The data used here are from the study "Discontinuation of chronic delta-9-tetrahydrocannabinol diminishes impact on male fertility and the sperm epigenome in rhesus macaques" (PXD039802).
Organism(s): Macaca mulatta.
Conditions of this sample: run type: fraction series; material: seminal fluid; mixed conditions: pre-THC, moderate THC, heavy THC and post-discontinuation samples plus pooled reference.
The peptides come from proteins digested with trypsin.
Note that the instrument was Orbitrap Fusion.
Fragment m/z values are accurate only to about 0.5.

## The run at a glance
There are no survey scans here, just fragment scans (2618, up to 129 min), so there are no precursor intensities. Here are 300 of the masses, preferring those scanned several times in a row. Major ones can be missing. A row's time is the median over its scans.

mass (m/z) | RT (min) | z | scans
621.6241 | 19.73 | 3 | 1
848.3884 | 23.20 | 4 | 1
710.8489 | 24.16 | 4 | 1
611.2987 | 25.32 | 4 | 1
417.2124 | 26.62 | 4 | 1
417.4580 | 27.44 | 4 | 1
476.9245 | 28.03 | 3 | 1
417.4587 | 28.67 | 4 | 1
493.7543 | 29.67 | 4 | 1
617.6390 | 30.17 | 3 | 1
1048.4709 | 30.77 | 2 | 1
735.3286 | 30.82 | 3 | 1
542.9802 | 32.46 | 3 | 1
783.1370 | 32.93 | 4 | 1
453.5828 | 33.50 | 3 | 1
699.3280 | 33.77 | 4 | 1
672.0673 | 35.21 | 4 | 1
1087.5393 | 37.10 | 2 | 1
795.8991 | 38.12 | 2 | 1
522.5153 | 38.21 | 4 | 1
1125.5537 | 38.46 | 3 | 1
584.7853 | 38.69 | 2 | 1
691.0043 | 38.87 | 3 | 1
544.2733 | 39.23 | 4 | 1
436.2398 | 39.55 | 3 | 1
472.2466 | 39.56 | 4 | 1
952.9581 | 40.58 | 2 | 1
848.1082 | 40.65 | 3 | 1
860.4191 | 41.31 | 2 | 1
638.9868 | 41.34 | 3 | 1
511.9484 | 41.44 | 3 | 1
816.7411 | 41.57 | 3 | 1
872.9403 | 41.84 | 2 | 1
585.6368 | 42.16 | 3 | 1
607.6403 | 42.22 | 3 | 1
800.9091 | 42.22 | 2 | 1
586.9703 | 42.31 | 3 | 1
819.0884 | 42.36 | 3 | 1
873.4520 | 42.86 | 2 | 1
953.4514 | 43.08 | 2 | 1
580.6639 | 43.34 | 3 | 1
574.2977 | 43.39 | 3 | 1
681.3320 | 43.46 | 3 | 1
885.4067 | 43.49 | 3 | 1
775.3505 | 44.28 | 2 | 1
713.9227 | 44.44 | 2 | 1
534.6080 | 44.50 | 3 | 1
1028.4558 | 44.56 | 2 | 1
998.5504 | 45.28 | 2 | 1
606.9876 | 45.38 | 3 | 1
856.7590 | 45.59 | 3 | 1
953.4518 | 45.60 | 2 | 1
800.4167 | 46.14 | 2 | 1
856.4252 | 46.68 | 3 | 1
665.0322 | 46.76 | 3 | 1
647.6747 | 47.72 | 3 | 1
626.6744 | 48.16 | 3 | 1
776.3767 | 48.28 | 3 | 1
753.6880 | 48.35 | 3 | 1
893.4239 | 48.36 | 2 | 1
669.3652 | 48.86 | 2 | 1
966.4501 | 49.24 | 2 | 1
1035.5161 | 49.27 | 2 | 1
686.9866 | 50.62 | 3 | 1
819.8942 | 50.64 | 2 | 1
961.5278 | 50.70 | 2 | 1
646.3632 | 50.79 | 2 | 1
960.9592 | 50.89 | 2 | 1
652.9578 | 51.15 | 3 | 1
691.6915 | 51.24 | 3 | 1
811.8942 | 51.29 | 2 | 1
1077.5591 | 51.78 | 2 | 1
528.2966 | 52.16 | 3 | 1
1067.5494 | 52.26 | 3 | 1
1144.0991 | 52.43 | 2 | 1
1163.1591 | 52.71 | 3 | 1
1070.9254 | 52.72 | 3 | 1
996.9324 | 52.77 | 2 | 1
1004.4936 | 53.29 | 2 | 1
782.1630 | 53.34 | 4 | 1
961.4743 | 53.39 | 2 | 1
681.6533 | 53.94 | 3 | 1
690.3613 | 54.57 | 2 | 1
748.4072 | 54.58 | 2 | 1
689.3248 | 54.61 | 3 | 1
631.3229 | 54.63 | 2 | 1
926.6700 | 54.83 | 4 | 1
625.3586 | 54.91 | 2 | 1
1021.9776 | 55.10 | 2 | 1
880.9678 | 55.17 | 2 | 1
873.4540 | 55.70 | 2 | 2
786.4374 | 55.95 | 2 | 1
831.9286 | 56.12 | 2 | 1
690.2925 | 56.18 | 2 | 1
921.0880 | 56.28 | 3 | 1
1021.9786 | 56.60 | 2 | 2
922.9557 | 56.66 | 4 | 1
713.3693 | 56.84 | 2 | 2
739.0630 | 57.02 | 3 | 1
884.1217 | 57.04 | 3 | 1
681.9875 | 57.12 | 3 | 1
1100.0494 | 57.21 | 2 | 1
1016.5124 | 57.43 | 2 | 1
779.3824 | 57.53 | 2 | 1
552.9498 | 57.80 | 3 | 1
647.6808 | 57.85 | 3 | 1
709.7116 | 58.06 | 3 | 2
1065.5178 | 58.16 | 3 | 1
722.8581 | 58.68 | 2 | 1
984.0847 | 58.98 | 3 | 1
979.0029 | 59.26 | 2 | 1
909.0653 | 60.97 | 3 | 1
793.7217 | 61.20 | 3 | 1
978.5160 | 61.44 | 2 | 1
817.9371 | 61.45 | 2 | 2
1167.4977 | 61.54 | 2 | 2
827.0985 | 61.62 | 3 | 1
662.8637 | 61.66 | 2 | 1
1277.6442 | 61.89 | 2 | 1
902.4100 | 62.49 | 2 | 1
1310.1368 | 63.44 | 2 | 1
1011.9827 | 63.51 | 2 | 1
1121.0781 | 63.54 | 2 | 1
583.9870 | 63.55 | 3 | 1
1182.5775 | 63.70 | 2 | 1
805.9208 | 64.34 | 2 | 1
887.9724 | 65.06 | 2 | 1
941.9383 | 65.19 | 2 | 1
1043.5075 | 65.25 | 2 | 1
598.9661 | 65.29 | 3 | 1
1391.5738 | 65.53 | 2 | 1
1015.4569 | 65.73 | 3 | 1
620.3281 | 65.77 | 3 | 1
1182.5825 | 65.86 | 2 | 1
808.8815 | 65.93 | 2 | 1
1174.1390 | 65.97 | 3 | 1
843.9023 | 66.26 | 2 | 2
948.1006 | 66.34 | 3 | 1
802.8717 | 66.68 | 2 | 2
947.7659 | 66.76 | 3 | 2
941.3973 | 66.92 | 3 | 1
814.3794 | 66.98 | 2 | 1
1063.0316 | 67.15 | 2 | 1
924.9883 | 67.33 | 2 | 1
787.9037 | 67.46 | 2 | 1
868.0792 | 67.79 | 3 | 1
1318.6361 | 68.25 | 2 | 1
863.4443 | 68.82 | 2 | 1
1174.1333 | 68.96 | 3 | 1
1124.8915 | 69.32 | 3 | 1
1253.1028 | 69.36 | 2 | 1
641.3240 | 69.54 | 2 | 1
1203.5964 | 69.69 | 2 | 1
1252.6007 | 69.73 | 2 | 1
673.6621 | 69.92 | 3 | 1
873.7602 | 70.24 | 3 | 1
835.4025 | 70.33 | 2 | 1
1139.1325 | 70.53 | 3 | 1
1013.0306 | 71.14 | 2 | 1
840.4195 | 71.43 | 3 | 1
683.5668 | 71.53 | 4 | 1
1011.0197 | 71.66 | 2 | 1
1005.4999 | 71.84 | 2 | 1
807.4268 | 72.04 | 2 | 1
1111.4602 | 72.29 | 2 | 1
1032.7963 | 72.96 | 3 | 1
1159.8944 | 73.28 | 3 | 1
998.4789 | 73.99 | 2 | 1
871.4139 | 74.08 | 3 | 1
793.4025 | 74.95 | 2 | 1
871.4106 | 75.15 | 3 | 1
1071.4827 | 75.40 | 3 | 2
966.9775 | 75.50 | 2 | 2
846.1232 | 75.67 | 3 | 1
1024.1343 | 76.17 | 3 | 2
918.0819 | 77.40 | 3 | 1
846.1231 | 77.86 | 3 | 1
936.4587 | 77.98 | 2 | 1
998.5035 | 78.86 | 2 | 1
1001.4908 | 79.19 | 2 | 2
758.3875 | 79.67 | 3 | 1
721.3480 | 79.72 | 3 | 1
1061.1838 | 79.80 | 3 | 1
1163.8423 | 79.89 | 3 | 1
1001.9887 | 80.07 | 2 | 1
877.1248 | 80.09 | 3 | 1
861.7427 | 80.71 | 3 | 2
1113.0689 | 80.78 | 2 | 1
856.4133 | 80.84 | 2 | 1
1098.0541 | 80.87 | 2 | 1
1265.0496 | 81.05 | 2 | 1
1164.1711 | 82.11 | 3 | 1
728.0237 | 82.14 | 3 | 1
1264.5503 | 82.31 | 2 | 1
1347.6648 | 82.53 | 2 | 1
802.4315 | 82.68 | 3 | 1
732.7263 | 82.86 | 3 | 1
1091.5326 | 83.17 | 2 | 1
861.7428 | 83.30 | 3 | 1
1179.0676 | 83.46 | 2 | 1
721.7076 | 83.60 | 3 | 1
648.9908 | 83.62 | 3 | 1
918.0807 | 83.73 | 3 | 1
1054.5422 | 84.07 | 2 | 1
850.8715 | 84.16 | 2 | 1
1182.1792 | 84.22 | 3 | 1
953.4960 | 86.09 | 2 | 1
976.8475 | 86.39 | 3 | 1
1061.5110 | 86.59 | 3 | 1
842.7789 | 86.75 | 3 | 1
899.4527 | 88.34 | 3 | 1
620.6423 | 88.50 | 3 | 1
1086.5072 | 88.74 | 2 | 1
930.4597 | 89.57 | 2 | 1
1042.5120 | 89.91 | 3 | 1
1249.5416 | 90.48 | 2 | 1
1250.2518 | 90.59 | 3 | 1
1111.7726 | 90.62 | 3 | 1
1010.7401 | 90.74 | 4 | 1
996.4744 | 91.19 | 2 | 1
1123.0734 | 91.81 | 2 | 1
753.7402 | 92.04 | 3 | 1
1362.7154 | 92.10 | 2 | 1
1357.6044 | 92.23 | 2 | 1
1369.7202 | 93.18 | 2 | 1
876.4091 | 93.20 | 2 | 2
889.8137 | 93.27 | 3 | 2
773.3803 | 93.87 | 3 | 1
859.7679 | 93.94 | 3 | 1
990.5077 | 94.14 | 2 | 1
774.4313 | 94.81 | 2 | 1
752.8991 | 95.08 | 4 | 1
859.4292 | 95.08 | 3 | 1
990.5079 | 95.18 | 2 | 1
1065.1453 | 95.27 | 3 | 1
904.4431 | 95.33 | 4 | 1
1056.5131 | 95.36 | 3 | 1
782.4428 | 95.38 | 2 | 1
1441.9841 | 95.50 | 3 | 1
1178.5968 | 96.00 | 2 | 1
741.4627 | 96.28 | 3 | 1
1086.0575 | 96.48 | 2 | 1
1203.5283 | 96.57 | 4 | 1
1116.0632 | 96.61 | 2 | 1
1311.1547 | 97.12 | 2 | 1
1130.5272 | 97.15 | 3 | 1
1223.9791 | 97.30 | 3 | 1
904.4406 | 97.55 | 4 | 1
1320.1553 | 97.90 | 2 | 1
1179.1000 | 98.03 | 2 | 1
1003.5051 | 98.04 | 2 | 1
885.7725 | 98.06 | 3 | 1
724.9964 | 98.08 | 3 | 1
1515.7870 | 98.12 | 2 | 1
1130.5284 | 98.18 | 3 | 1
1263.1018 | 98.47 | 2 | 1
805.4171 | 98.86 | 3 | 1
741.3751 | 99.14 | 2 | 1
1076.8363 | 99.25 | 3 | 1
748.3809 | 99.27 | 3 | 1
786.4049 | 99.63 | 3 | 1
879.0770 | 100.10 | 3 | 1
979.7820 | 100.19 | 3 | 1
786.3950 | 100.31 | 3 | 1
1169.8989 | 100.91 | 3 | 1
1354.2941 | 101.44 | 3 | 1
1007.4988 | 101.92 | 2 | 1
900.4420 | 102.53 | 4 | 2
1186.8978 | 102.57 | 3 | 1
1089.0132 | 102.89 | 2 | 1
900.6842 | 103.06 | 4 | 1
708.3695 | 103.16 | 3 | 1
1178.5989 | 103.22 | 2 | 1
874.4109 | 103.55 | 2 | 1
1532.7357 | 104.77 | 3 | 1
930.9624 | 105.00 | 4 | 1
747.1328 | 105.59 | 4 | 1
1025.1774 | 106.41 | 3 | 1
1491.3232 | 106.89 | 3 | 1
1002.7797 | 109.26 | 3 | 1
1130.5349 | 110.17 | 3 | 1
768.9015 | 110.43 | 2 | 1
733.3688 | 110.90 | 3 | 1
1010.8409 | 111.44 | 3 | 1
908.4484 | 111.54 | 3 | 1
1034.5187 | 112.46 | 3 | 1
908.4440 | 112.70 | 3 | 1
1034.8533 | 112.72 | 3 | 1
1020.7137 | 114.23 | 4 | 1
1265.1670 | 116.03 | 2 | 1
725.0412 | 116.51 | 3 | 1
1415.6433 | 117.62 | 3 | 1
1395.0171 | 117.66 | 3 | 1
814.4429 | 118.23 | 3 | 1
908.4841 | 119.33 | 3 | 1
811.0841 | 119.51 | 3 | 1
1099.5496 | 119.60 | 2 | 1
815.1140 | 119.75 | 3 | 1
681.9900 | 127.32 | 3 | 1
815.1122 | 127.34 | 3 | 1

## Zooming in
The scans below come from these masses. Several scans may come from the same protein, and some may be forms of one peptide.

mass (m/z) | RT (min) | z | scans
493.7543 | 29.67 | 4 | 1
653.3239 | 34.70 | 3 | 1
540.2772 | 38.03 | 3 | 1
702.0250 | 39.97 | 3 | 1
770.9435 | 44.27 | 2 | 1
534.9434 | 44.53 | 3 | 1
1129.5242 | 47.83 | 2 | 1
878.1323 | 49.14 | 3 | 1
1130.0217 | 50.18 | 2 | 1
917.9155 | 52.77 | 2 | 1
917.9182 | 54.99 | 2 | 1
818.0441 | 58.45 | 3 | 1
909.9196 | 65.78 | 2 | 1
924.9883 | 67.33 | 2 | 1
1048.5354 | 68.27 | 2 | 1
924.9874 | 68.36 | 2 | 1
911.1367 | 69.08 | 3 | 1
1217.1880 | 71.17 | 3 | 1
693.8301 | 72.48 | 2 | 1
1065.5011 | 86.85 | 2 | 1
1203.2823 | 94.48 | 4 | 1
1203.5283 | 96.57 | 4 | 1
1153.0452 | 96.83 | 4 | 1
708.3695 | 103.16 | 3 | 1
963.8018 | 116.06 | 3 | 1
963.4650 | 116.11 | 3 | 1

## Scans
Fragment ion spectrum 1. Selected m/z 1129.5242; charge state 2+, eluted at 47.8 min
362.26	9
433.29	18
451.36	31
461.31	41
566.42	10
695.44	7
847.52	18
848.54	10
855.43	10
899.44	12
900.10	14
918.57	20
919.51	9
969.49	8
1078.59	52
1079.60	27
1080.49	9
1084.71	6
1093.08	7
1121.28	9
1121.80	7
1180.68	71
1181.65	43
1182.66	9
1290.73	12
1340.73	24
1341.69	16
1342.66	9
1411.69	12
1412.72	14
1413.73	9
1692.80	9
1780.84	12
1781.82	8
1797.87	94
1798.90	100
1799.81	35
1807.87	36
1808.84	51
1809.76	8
Interpretation: [TMTpro]-GVPC[Carbamidomethyl]EAC[Carbamidomethyl]PNNC[Carbamidomethyl]EDK[TMTpro] (99%)
Annotated peaks:
y12 isotope: 1798.90
y12: 1797.87
y7: 1180.68
b7: 1078.59
y7 isotope: 1181.65
b2: 461.31
b13: 1807.87
y1: 451.36
b7 isotope: 1079.60
y8: 1340.73
b6: 918.57
b5: 847.52
a2 or y1-H2O: 433.29
y8 isotope: 1341.69
y9: 1411.69
y12++: 899.44
y12-NH3: 1780.84
y2: 566.42
y4: 855.43
b5 isotope: 848.54
b1: 362.26
b12: 1692.80
b6 isotope: 919.51
y5: 969.49
y12-NH3 isotope: 1781.82
y3: 695.44

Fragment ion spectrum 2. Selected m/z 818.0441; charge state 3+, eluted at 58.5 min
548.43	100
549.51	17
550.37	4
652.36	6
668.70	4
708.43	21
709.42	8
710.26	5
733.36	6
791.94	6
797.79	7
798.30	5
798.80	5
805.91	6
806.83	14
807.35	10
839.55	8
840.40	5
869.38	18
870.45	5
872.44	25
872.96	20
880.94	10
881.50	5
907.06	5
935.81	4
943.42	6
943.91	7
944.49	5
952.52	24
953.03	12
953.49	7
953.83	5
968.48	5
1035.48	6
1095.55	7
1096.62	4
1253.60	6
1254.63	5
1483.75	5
Interpretation: [TMTpro]-MDGAGADM[Oxidation]WASTFTLAMAER (35%)
Annotated peaks:
a5: 708.43
b14-H2O++: 872.96
b6: 807.35

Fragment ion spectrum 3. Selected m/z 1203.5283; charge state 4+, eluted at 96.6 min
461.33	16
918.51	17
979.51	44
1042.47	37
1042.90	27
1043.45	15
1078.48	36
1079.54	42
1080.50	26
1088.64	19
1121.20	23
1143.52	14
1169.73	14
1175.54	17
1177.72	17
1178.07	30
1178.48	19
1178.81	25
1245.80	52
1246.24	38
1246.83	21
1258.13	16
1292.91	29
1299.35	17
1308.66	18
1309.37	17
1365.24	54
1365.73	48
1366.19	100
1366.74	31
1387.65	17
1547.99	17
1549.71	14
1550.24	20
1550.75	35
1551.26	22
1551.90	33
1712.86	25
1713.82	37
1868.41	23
Interpretation: [TMTpro]-GVPC[Carbamidomethyl]EAC[Carbamidomethyl]PNN[Deamidated]C[Carbamidomethyl]EDK[TMTpro]LC[Carbamidomethyl]TNPC[Carbamidomethyl]IYYDEYTDC[Carbamidomethyl]SLEVR (15%) or [TMTpro]-GVPC[Carbamidomethyl]EAC[Carbamidomethyl]PN[Deamidated]NC[Carbamidomethyl]EDK[TMTpro]LC[Carbamidomethyl]TNPC[Carbamidomethyl]IYYDEYTDC[Carbamidomethyl]SLEVR (15%) or [TMTpro]-GVPC[Carbamidomethyl]EAC[Carbamidomethyl]PNNC[Carbamidomethyl]EDK[TMTpro]LC[Carbamidomethyl]TN[Deamidated]PC[Carbamidomethyl]IYYDEYTDC[Carbamidomethyl]SLEVR (5%)
The doubt is over which residue is modified.
Annotated peaks (first sequence):
b18++: 1365.24
y8: 979.51
b7: 1078.48
y13: 1712.86
b14++: 1121.20
b21++: 1550.24
b10-NH3: 1387.65
b17-H2O++: 1299.35
b15++: 1177.72
b8: 1175.54
b6: 918.51
b2: 461.33
y12: 1549.71

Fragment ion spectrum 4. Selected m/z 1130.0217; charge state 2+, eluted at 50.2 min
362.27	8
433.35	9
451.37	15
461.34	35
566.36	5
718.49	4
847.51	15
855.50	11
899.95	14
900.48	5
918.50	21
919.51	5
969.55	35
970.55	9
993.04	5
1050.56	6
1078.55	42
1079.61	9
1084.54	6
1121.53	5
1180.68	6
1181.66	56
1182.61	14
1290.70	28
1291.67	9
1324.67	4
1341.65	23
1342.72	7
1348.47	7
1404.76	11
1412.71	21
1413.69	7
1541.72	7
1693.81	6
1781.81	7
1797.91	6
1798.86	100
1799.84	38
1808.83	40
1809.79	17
Against scan 1, the neutral mass is about 0.99 Da heavier. The peaks in common include scan 1's b2, b5, b6, b7, y1, y2, y4 and y5.
Interpretation: [TMTpro]-GVPC[Carbamidomethyl]EAC[Carbamidomethyl]PN[Deamidated]NC[Carbamidomethyl]EDK[TMTpro] (95%)
Annotated peaks:
y12: 1798.86
y7: 1181.66
b7: 1078.55
b13: 1808.83
y12 isotope: 1799.84
y5: 969.55
b2: 461.34
b9: 1290.70
y8: 1341.65
b6: 918.50
y9: 1412.71
b13 isotope: 1809.79
b5: 847.51
y1: 451.37
y7 isotope: 1182.61
y12++: 899.95
y4: 855.50
b10: 1404.76
b9 isotope: 1291.67
a2 or y1-H2O: 433.35
y5 isotope: 970.55
b7 isotope: 1079.61
b1: 362.27
y12-NH3: 1781.81
y9 isotope: 1413.69
y10: 1541.72
y8 isotope: 1342.72
b12: 1693.81
y6: 1084.54
a7: 1050.56
y2: 566.36
b6 isotope: 919.51
y8-NH3: 1324.67
b4: 718.49

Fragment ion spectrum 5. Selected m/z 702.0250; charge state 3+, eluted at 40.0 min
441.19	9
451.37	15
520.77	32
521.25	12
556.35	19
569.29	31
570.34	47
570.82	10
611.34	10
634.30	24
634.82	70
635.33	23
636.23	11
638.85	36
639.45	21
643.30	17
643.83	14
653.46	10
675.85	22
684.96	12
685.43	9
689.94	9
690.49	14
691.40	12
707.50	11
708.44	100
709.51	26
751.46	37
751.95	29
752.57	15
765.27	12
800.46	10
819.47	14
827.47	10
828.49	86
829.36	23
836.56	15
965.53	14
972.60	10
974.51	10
Interpretation: [TMTpro]-EAEGHPDVEQPC[Carbamidomethyl]K[TMTpro] (99%)
Annotated peaks:
y3: 708.44
b5: 828.49
b9++: 634.82
b8++: 570.34
y8++: 638.85
b7++: 520.77
y3 isotope: 709.51
b3: 634.30
b5 isotope: 829.36
y4: 836.56
y1: 451.37
y5: 965.53
y4-NH3: 819.47
y3-H2O or b10-NH3++: 690.49
y9++: 707.50
y2: 611.34
y11++ or a5: 800.46
b10-H2O++: 689.94

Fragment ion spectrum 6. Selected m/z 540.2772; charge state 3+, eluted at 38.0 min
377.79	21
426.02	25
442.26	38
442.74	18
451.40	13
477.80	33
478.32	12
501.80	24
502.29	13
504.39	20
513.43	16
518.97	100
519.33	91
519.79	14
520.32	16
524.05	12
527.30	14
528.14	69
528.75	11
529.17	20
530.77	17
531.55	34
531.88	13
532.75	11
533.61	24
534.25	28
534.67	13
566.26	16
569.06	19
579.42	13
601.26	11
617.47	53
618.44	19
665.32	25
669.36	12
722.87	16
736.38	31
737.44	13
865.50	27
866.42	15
Interpretation: [TMTpro]-QALHEAVEM[Oxidation]DR (99%)
Annotated peaks:
b3: 617.47
b5++: 442.26
b6++: 477.80
y6: 736.38
y7 or b5-H2O: 865.50
y5: 665.32
y8++: 501.80
b4++: 377.79
b2: 504.39
b3 isotope: 618.44
b10++: 722.87
y4: 566.26
b7++: 527.30

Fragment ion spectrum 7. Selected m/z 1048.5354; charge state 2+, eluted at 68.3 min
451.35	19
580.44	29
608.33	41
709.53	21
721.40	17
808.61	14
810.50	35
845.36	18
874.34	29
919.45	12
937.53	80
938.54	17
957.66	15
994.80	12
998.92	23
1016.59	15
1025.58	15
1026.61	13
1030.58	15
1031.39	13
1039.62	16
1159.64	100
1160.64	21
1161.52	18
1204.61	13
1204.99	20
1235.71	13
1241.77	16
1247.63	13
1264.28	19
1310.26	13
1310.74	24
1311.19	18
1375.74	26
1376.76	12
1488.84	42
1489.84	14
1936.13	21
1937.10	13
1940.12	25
Interpretation: [TMTpro]-TSDISEPSPESSILSSR (90%)
Annotated peaks:
y11: 1159.64
b6: 937.53
y14: 1488.84
b3: 608.33
a3 or y11++: 580.44
y13: 1375.74
y11 isotope: 1160.64
b6 isotope: 938.54
b4: 721.40
p-H2O++: 1039.62
b7-H2O: 1016.59
y14 isotope: 1489.84
b5: 808.61
b6-H2O: 919.45
y13 isotope: 1376.76

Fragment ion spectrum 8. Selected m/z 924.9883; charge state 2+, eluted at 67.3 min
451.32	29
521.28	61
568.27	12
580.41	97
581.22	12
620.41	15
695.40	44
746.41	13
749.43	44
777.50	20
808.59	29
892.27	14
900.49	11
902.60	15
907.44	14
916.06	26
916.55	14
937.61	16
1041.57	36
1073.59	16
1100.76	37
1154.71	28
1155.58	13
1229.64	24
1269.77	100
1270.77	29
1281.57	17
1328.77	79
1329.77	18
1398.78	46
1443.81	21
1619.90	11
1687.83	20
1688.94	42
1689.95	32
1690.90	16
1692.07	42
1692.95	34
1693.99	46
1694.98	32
Interpretation: [TMTpro]-TDVEYEIDEK[TMTpro] (99%)
Annotated peaks:
b8: 1269.77
y2: 580.41
y8: 1328.77
b2: 521.28
b9: 1398.78
y3: 695.40
b4: 749.43
y6: 1100.76
b6: 1041.57
b8 isotope: 1270.77
y1: 451.32
y4: 808.59
b7: 1154.71
p-H2O++: 916.06
y7: 1229.64
y9: 1443.81
y8 isotope: 1329.77
y5: 937.61
b3: 620.41
b7 isotope: 1155.58
y2 isotope: 581.22

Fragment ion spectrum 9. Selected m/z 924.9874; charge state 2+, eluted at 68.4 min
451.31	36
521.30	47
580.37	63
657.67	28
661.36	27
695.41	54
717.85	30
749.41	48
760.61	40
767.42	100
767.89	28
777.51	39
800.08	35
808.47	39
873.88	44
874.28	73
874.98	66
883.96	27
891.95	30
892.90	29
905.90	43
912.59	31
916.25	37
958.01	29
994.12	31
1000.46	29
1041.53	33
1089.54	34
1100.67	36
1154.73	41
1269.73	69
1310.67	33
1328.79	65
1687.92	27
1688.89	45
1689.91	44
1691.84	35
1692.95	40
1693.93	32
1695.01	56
Same precursor as scan 8. The peaks in common include that scan's b7, b8, y1, y2, y3, y4, y6 and y8.
Interpretation: [TMTpro]-TDVEYEIDEK[TMTpro] (99%)
Annotated peaks:
b8: 1269.73
y8: 1328.79
y2: 580.37
y3: 695.41
b4: 749.41
b2: 521.30
b7: 1154.73
y4: 808.47
p-H2O++: 916.25
y1: 451.31
y6: 1100.67
b6: 1041.53
b5: 912.59

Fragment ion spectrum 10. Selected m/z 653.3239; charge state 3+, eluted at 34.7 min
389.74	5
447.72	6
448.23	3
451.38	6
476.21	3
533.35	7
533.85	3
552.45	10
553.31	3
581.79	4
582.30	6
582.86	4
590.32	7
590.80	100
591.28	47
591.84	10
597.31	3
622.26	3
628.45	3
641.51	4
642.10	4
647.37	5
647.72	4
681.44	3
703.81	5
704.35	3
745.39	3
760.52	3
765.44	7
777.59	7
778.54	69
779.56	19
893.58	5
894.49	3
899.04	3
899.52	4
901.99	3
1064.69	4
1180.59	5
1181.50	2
Interpretation: [TMTpro]-YC[Carbamidomethyl]HEGNDPETK[TMTpro] (99%)
Annotated peaks:
b7++: 590.80
y4: 778.54
y4 isotope: 779.56
y2: 552.45
b3: 765.44
y1: 451.38
b7: 1180.59
b9++: 703.81
y5: 893.58
y7: 1064.69
b5++: 476.21
y3: 681.44
y4-H2O: 760.52
b2: 628.45
y8++: 597.31
y2 isotope: 553.31
b7 isotope: 1181.50

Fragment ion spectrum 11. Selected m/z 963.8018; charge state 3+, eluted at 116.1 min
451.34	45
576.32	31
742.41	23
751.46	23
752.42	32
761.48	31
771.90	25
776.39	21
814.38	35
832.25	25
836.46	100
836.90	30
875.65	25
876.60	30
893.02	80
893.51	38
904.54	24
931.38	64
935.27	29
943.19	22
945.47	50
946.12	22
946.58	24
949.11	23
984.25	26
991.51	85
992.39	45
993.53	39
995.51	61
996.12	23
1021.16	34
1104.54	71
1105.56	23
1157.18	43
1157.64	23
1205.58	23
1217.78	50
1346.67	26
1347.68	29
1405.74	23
Interpretation: [TMTpro]-ELVDEEADEAHELLSQAESWQR selected as M+1 (99%)
Annotated peaks:
b12++: 836.46
y8: 991.51
b13++: 893.02
y9: 1104.54
y10: 1217.78
y8 isotope: 992.39
b18++: 1157.18
b4: 761.48
y4: 576.32
y16++: 935.27
b15-H2O++: 984.25
y11: 1346.67
b11++: 771.90
y7: 904.54
y9 isotope: 1105.56
b8: 1205.58
y12++: 742.41
b10: 1405.74
y6: 776.39

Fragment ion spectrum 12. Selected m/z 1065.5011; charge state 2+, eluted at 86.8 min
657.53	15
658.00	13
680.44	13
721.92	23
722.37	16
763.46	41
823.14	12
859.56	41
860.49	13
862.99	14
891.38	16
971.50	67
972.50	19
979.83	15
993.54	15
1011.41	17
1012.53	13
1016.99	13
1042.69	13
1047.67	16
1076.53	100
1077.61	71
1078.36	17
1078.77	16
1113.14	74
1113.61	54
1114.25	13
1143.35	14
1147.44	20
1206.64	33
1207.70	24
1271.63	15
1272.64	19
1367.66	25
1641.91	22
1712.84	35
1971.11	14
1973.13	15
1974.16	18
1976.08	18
Interpretation: [TMTpro]-IYYDEYTDC[Carbamidomethyl]SLEVR (60%)
Annotated peaks:
b4: 859.56
y6: 763.46
y13: 1712.84
b8: 1367.66
y10: 1271.63

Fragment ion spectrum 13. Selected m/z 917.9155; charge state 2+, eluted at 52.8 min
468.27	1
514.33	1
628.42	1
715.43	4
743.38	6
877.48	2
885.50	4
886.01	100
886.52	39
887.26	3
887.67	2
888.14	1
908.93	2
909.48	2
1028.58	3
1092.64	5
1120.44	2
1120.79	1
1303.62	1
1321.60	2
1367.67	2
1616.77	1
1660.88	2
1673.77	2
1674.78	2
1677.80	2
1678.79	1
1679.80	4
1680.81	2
Interpretation: [TMTpro]-YC[Carbamidomethyl]DM[Oxidation]TESNPLER (90%)
Annotated peaks:
b3: 743.38
y9: 1092.64
p-H2O++: 908.93
b8: 1321.60
y4: 514.33
b8-H2O: 1303.62

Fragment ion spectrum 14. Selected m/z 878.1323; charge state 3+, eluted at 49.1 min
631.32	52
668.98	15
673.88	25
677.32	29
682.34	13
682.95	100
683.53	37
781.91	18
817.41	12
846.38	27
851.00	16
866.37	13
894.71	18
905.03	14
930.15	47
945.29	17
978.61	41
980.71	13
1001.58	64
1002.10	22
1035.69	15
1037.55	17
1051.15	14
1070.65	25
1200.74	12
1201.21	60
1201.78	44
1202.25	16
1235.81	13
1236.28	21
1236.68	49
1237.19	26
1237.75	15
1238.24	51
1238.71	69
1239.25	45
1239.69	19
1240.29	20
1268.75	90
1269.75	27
Interpretation: [TMTpro]-EENPASK[TMTpro]PTPVQDVQGDGR (99%)
Annotated peaks:
b7++: 682.95
y12: 1268.75
b13++: 1001.58
b17++: 1201.21
y6: 631.32
y15++: 930.15
y16++: 978.61
b3: 677.32
y12 isotope: 1269.75
y10: 1070.65
y14++: 894.71
b9++: 781.91
y13++: 851.00
y17++: 1035.69
b14++: 1051.15

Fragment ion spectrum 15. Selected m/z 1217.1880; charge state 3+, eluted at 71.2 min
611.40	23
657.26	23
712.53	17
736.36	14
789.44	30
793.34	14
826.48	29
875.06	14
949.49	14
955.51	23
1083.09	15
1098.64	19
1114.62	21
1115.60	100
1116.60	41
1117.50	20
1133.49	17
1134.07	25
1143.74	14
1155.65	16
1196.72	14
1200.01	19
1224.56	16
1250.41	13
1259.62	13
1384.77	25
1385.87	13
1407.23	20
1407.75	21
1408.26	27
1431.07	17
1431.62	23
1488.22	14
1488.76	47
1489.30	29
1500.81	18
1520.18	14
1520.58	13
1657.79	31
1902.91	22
Interpretation: [TMTpro]-VNDGVC[Carbamidomethyl]DC[Carbamidomethyl]C[Carbamidomethyl]DGTDEYNSGIVC[Carbamidomethyl]ENTC[Carbamidomethyl]K[TMTpro] (99%)
Annotated peaks:
y6: 1115.60
y6 isotope: 1116.60
b12: 1657.79
b5: 789.44
y4: 826.48
y9: 1384.77
y5: 955.51
y2: 611.40
y6-NH3: 1098.64
y21++: 1431.07
b17++ or y17++: 1133.49
y3: 712.53
b8: 1224.56
y10++: 736.36
y7-H2O or a8: 1196.72
y12++: 875.06
b6: 949.49
b24++: 1520.18
y9 isotope: 1385.87

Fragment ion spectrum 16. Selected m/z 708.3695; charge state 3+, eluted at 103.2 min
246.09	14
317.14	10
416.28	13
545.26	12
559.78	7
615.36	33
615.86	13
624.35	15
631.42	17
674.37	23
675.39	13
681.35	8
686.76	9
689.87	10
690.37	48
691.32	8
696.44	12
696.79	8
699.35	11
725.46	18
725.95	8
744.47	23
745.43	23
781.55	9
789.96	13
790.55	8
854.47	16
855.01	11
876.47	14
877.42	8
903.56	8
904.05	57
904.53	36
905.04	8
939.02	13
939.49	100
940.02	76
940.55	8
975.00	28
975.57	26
Interpretation: [TMTpro]-GVGIISEGTEMAEEVAAR (99%)
Annotated peaks:
b16++: 939.49
b15++: 904.05
b10-H2O++: 615.36
b17++: 975.00
y7: 745.43
b5: 744.47
y6: 674.37
b12++: 725.46
b4: 631.42
b14++: 854.47
b10++: 624.35
y8: 876.47
y2: 246.09
b13++: 789.96
y4: 416.28
y5: 545.26
b11++: 689.87
y3: 317.14
y8 isotope: 877.42
b9++: 559.78

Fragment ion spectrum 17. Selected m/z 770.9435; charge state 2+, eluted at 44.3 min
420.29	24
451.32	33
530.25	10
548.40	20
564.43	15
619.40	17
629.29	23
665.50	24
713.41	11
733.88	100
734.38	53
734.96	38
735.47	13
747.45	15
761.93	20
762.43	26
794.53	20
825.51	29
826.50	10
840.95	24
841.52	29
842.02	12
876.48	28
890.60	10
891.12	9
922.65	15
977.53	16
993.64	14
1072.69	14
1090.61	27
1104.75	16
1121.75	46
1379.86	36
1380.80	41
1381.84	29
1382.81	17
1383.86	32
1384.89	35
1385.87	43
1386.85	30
Interpretation: [TMTpro]-DQAQETLK[TMTpro] (99%)
Annotated peaks:
y7: 1121.75
y1: 451.32
b5: 876.48
b7: 1090.61
y3: 665.50
b1: 420.29
b2: 548.40
y4: 794.53
p-H2O++: 761.93
b3: 619.40
y7-NH3: 1104.75
b6: 977.53
b4: 747.45
y2: 564.43
y5: 922.65
y6: 993.64
b7-H2O: 1072.69
b2-H2O: 530.25

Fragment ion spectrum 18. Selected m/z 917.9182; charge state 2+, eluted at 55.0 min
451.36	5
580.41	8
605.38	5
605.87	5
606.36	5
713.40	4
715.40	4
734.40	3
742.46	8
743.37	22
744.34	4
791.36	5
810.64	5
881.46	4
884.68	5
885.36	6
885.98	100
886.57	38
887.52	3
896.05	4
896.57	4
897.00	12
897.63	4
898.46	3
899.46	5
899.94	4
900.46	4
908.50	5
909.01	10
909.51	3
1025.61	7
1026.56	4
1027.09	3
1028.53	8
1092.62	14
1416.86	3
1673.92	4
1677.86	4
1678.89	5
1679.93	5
Interpretation: [TMTpro]-YC[Carbamidomethyl]DM[Oxidation]TESNPLER (60%)
Annotated peaks:
b3: 743.37
y9: 1092.62
p-H2O++: 909.01
b3 isotope: 744.34

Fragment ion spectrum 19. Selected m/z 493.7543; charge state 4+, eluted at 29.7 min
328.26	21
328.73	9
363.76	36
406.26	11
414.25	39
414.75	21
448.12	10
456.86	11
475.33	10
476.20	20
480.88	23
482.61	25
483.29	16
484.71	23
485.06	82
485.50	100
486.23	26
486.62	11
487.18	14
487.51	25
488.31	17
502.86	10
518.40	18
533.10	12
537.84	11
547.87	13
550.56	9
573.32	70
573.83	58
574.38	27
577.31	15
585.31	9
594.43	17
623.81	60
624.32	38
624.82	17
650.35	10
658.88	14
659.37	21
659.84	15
Interpretation: [TMTpro]-VNHATPSAAYAHSADR (99%)
Annotated peaks:
y11++: 573.32
y12++: 623.81
b5++: 414.25
b4++: 363.76
b2: 518.40
b9++: 577.31
b10++: 658.88
y4: 448.12
y5: 585.31

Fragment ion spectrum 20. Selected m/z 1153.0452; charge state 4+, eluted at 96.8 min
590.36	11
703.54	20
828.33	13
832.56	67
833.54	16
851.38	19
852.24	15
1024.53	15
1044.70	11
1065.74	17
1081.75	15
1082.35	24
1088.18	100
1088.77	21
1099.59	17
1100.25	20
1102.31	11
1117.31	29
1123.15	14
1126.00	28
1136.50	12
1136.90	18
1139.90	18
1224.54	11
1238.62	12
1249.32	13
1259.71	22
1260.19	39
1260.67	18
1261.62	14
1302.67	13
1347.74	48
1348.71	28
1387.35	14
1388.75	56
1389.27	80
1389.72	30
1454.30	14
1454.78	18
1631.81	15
Interpretation: [TMTpro]-EGVIEPDTDSPQEMGDENAEITEEMMDQANDK[TMTpro]K[TMTpro] selected as M+1 (35%) or [TMTpro]-EGVIEPDTDSPQEMGDENAEITEEMMDQAN[Deamidated]DK[TMTpro]K[TMTpro] (25%) or [TMTpro]-EGVIEPDTDSPQEMGDENAEITEEMMDQ[Deamidated]ANDK[TMTpro]K[TMTpro] (15%) or [TMTpro]-EGVIEPDTDSPQEMGDEN[Deamidated]AEITEEMMDQANDK[TMTpro]K[TMTpro] (10%)
Annotated peaks (first sequence):
y23+++: 1088.18
b5: 832.56
y19++: 1388.75
b10: 1347.74
y24+++: 1117.31
b10 isotope: 1348.71
y28+++: 1259.71
b4: 703.54
b5 isotope: 833.54
y12++: 1024.53
b23-H2O++: 1387.35
y20++: 1454.30
y17++ or y29+++: 1302.67
b7: 1044.70
b20++: 1224.54
b3: 590.36

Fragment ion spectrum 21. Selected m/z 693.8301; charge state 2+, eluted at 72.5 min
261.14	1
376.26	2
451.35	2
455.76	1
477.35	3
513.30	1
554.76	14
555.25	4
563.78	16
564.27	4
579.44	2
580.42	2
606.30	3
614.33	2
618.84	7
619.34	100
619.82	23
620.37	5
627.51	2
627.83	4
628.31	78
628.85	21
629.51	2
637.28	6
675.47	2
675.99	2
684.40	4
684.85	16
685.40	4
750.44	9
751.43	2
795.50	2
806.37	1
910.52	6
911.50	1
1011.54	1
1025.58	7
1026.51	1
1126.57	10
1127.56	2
Interpretation: [TMTpro]-ATC[Carbamidomethyl]LC[Carbamidomethyl]DTEI (99%)
Annotated peaks:
b3-H2O: 619.34
p-H2O++: 684.85
b7: 1126.57
y6 or b4: 750.44
b6: 1025.58
y5: 637.28
b7 isotope: 1127.56
b6 isotope: 1026.51

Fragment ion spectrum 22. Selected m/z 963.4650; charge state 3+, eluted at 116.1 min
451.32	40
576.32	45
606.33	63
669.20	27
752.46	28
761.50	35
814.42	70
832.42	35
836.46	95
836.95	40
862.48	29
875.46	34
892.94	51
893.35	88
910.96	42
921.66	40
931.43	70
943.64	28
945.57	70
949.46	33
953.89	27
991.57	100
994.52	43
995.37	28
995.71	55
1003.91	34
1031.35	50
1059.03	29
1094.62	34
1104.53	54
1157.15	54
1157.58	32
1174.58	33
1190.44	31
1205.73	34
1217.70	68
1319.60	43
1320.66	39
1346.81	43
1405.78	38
Interpretation: [TMTpro]-ELVDEEADEAHELLSQAESWQR (90%)
Annotated peaks:
y8: 991.57
b12++: 836.46
b13++: 893.35
y10: 1217.70
b18++: 1157.15
y9: 1104.53
y4: 576.32
y11: 1346.81
b10: 1405.78
b4: 761.50
b8: 1205.73
b14++: 949.46
a5: 862.48

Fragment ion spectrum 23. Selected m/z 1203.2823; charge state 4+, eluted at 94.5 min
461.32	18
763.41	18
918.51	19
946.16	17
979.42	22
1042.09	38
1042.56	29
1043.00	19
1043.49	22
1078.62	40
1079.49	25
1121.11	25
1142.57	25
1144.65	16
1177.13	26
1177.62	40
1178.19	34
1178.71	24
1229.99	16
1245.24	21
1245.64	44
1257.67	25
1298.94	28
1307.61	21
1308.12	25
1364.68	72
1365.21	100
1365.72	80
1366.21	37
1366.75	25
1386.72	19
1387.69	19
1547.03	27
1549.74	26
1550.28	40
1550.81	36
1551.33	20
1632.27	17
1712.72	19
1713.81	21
Against scan 1, this peptide measures about 2552.07 Da heavier. Shared peaks include scan 1's b2, b6 and b7.
Interpretation: [TMTpro]-GVPC[Carbamidomethyl]EAC[Carbamidomethyl]PNNC[Carbamidomethyl]EDK[TMTpro]LC[Carbamidomethyl]TNPC[Carbamidomethyl]IYYDEYTDC[Carbamidomethyl]SLEVR (90%)
Annotated peaks:
b18++: 1364.68
b7: 1078.62
y16++: 1042.09
y22-H2O++: 1550.81
y12: 1549.74
b15++: 1177.13
y9: 1142.57
b7 isotope: 1079.49
y8: 979.42
y27+++: 1245.24
b17++: 1307.61
y13 isotope: 1713.81
y11 isotope: 1387.69
y13: 1712.72
y11: 1386.72
b6: 918.51
b2: 461.32
y6: 763.41
y19++: 1229.99

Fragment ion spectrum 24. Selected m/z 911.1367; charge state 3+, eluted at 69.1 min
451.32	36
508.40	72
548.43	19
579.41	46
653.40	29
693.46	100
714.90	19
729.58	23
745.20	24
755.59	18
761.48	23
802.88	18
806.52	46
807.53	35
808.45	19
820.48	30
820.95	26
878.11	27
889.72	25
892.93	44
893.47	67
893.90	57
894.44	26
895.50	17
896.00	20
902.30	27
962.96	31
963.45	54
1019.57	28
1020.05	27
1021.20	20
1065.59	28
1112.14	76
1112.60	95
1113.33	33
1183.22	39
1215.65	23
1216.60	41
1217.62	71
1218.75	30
Interpretation: [TMTpro]-SSTINEEDGSSEEGVVINAGK[TMTpro] selected as M+1 (85%) or [TMTpro]-SSTIN[Deamidated]EEDGSSEEGVVINAGK[TMTpro] (5%)
A deamidated peptide is hard to tell from a heavier isotope of the unmodified one.
Annotated peaks (first sequence):
y4 or b4: 693.46
b19++: 1112.14
y2: 508.40
y3: 579.41
y5: 806.52
y1: 451.32
b16++ or y16++: 962.96
y17++ or b17++: 1019.57
b7: 1065.59

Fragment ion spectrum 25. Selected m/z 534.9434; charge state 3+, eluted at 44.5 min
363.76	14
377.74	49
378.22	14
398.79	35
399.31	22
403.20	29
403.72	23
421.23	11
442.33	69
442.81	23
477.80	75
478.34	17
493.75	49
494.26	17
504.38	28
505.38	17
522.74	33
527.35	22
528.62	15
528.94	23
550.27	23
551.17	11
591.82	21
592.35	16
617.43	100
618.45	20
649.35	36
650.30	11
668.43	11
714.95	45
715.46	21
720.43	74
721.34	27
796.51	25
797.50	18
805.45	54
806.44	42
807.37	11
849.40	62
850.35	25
Compared with scan 6, this peptide measures about 16.00 Da lighter. Recurring here: scan 6's b2, b3, b4++, b5++, b6++ and b7++. Shifted by that mass, divided by the ion's charge: scan 6's b10++ to 714.95, y4 to 550.27, y5 to 649.35, y6 to 720.43, y8++ to 493.75.
Interpretation: [TMTpro]-QALHEAVEMDR (99%)
Annotated peaks:
b3: 617.43
b6++: 477.80
y6: 720.43
b5++: 442.33
y7: 849.40
y8++: 493.75
b4++: 377.74
b10++: 714.95
y5: 649.35
y3-H2O: 403.20
b2: 504.38
y6 isotope: 721.34
y7 isotope: 850.35
p-H2O+++: 528.94
y4: 550.27
b7++: 527.35
b8++: 591.82
b3 isotope: 618.45
y3: 421.23
y4 isotope: 551.17
y5 isotope: 650.30

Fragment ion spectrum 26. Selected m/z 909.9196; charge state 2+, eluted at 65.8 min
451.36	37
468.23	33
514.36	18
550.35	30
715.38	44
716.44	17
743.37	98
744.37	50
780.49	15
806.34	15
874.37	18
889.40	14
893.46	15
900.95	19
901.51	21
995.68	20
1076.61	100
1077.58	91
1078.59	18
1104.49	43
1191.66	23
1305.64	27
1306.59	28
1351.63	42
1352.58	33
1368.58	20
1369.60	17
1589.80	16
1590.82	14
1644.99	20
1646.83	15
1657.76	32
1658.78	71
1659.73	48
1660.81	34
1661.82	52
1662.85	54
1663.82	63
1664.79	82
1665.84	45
Against scan 13, the neutral mass is about 15.99 Da lighter. Shared peaks include scan 13's b3 and y4. Shifted by that mass: scan 13's b8 to 1305.64, y9 to 1076.61.
Interpretation: [TMTpro]-YC[Carbamidomethyl]DMTESNPLER (99%)
Annotated peaks:
y9: 1076.61
b3: 743.37
b3 isotope: 744.37
y6 or a3: 715.38
b6: 1104.49
y11: 1351.63
y11 isotope: 1352.58
b1: 468.23
b8 isotope: 1306.59
b8: 1305.64
y10: 1191.66
b11: 1644.99
p-H2O++: 900.95
y4: 514.36
b4: 874.37

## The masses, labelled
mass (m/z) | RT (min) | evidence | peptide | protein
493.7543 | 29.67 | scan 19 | [TMTpro]-VNHATPSAAYAHSADR | ALPL
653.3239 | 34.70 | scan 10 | [TMTpro]-YC[Carbamidomethyl]HEGNDPETK[TMTpro] | CRISP1
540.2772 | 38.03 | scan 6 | [TMTpro]-QALHEAVEM[Oxidation]DR | ALPL
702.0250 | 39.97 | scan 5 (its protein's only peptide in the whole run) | [TMTpro]-EAEGHPDVEQPC[Carbamidomethyl]K[TMTpro] | PAPPA (rests on one peptide)
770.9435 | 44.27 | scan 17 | [TMTpro]-DQAQETLK[TMTpro] | ALPL
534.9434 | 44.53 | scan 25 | [TMTpro]-QALHEAVEMDR | ALPL
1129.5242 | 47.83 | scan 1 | [TMTpro]-GVPC[Carbamidomethyl]EAC[Carbamidomethyl]PNNC[Carbamidomethyl]EDK[TMTpro] | CRISP1
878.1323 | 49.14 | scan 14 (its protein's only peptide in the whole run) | [TMTpro]-EENPASK[TMTpro]PTPVQDVQGDGR | PAFAH1B3 (rests on one peptide)
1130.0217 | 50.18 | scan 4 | [TMTpro]-GVPC[Carbamidomethyl]EAC[Carbamidomethyl]PN[Deamidated]NC[Carbamidomethyl]EDK[TMTpro] | CRISP1
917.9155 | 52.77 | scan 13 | [TMTpro]-YC[Carbamidomethyl]DM[Oxidation]TESNPLER | CRISP1
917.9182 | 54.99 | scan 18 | [TMTpro]-YC[Carbamidomethyl]DM[Oxidation]TESNPLER (uncertain) | CRISP1, if the peptide is right
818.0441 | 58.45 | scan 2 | [TMTpro]-MDGAGADM[Oxidation]WASTFTLAMAER (only a guess) | -
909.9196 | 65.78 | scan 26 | [TMTpro]-YC[Carbamidomethyl]DMTESNPLER | CRISP1
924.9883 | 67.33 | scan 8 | [TMTpro]-TDVEYEIDEK[TMTpro] | ALPL
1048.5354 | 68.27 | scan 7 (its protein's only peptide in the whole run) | [TMTpro]-TSDISEPSPESSILSSR | CLMN (rests on one peptide)
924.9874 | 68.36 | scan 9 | [TMTpro]-TDVEYEIDEK[TMTpro] | ALPL
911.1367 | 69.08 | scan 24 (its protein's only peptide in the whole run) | [TMTpro]-SSTINEEDGSSEEGVVINAGK[TMTpro] selected as M+1 | C1H1orf56 (rests on one peptide)
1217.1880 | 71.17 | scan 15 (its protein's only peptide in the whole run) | [TMTpro]-VNDGVC[Carbamidomethyl]DC[Carbamidomethyl]C[Carbamidomethyl]DGTDEYNSGIVC[Carbamidomethyl]ENTC[Carbamidomethyl]K[TMTpro] | Glucosidase 2 subunit beta (G7NL79) (rests on one peptide)
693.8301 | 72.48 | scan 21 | [TMTpro]-ATC[Carbamidomethyl]LC[Carbamidomethyl]DTEI | CRISP1
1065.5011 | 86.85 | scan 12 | [TMTpro]-IYYDEYTDC[Carbamidomethyl]SLEVR (uncertain) | CRISP1, if the peptide is right
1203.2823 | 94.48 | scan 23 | [TMTpro]-GVPC[Carbamidomethyl]EAC[Carbamidomethyl]PNNC[Carbamidomethyl]EDK[TMTpro]LC[Carbamidomethyl]TNPC[Carbamidomethyl]IYYDEYTDC[Carbamidomethyl]SLEVR | CRISP1
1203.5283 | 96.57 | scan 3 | [TMTpro]-GVPC[Carbamidomethyl]EAC[Carbamidomethyl]PNN[Deamidated]C[Carbamidomethyl]EDK[TMTpro]LC[Carbamidomethyl]TNPC[Carbamidomethyl]IYYDEYTDC[Carbamidomethyl]SLEVR (only a guess) | CRISP1, if the peptide is right
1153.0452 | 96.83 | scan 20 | [TMTpro]-EGVIEPDTDSPQEMGDENAEITEEMMDQANDK[TMTpro]K[TMTpro] selected as M+1 (modification uncertain) | STI1 domain-containing protein (G7N3X8)
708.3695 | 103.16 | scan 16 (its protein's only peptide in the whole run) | [TMTpro]-GVGIISEGTEMAEEVAAR | Sodium/potassium-transporting ATPase subunit alpha (A0A8J8YDU7) (rests on one peptide)
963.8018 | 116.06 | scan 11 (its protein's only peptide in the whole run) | [TMTpro]-ELVDEEADEAHELLSQAESWQR selected as M+1 | LAMA4 (rests on one peptide)
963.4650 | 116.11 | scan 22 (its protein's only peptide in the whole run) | [TMTpro]-ELVDEEADEAHELLSQAESWQR | LAMA4 (rests on one peptide)

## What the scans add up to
- Scans 1, 4, 10, 13, 21, 23 and 26: 5 peptides of Cysteine-rich secretory protein 1 (CRISP1, Q9XSD3). These scans cover residues 81-92, 175-185, 192-225 and 240-248 of its 249 residues. Scans 3, 12 and 18 may belong here too.
- Scans 6, 8, 9, 17, 19 and 25: 4 peptides of Alkaline phosphatase (ALPL, A0A1D5R5B1). These scans cover residues 31-38, 169-184, 232-241 and 347-357 of its 524 residues.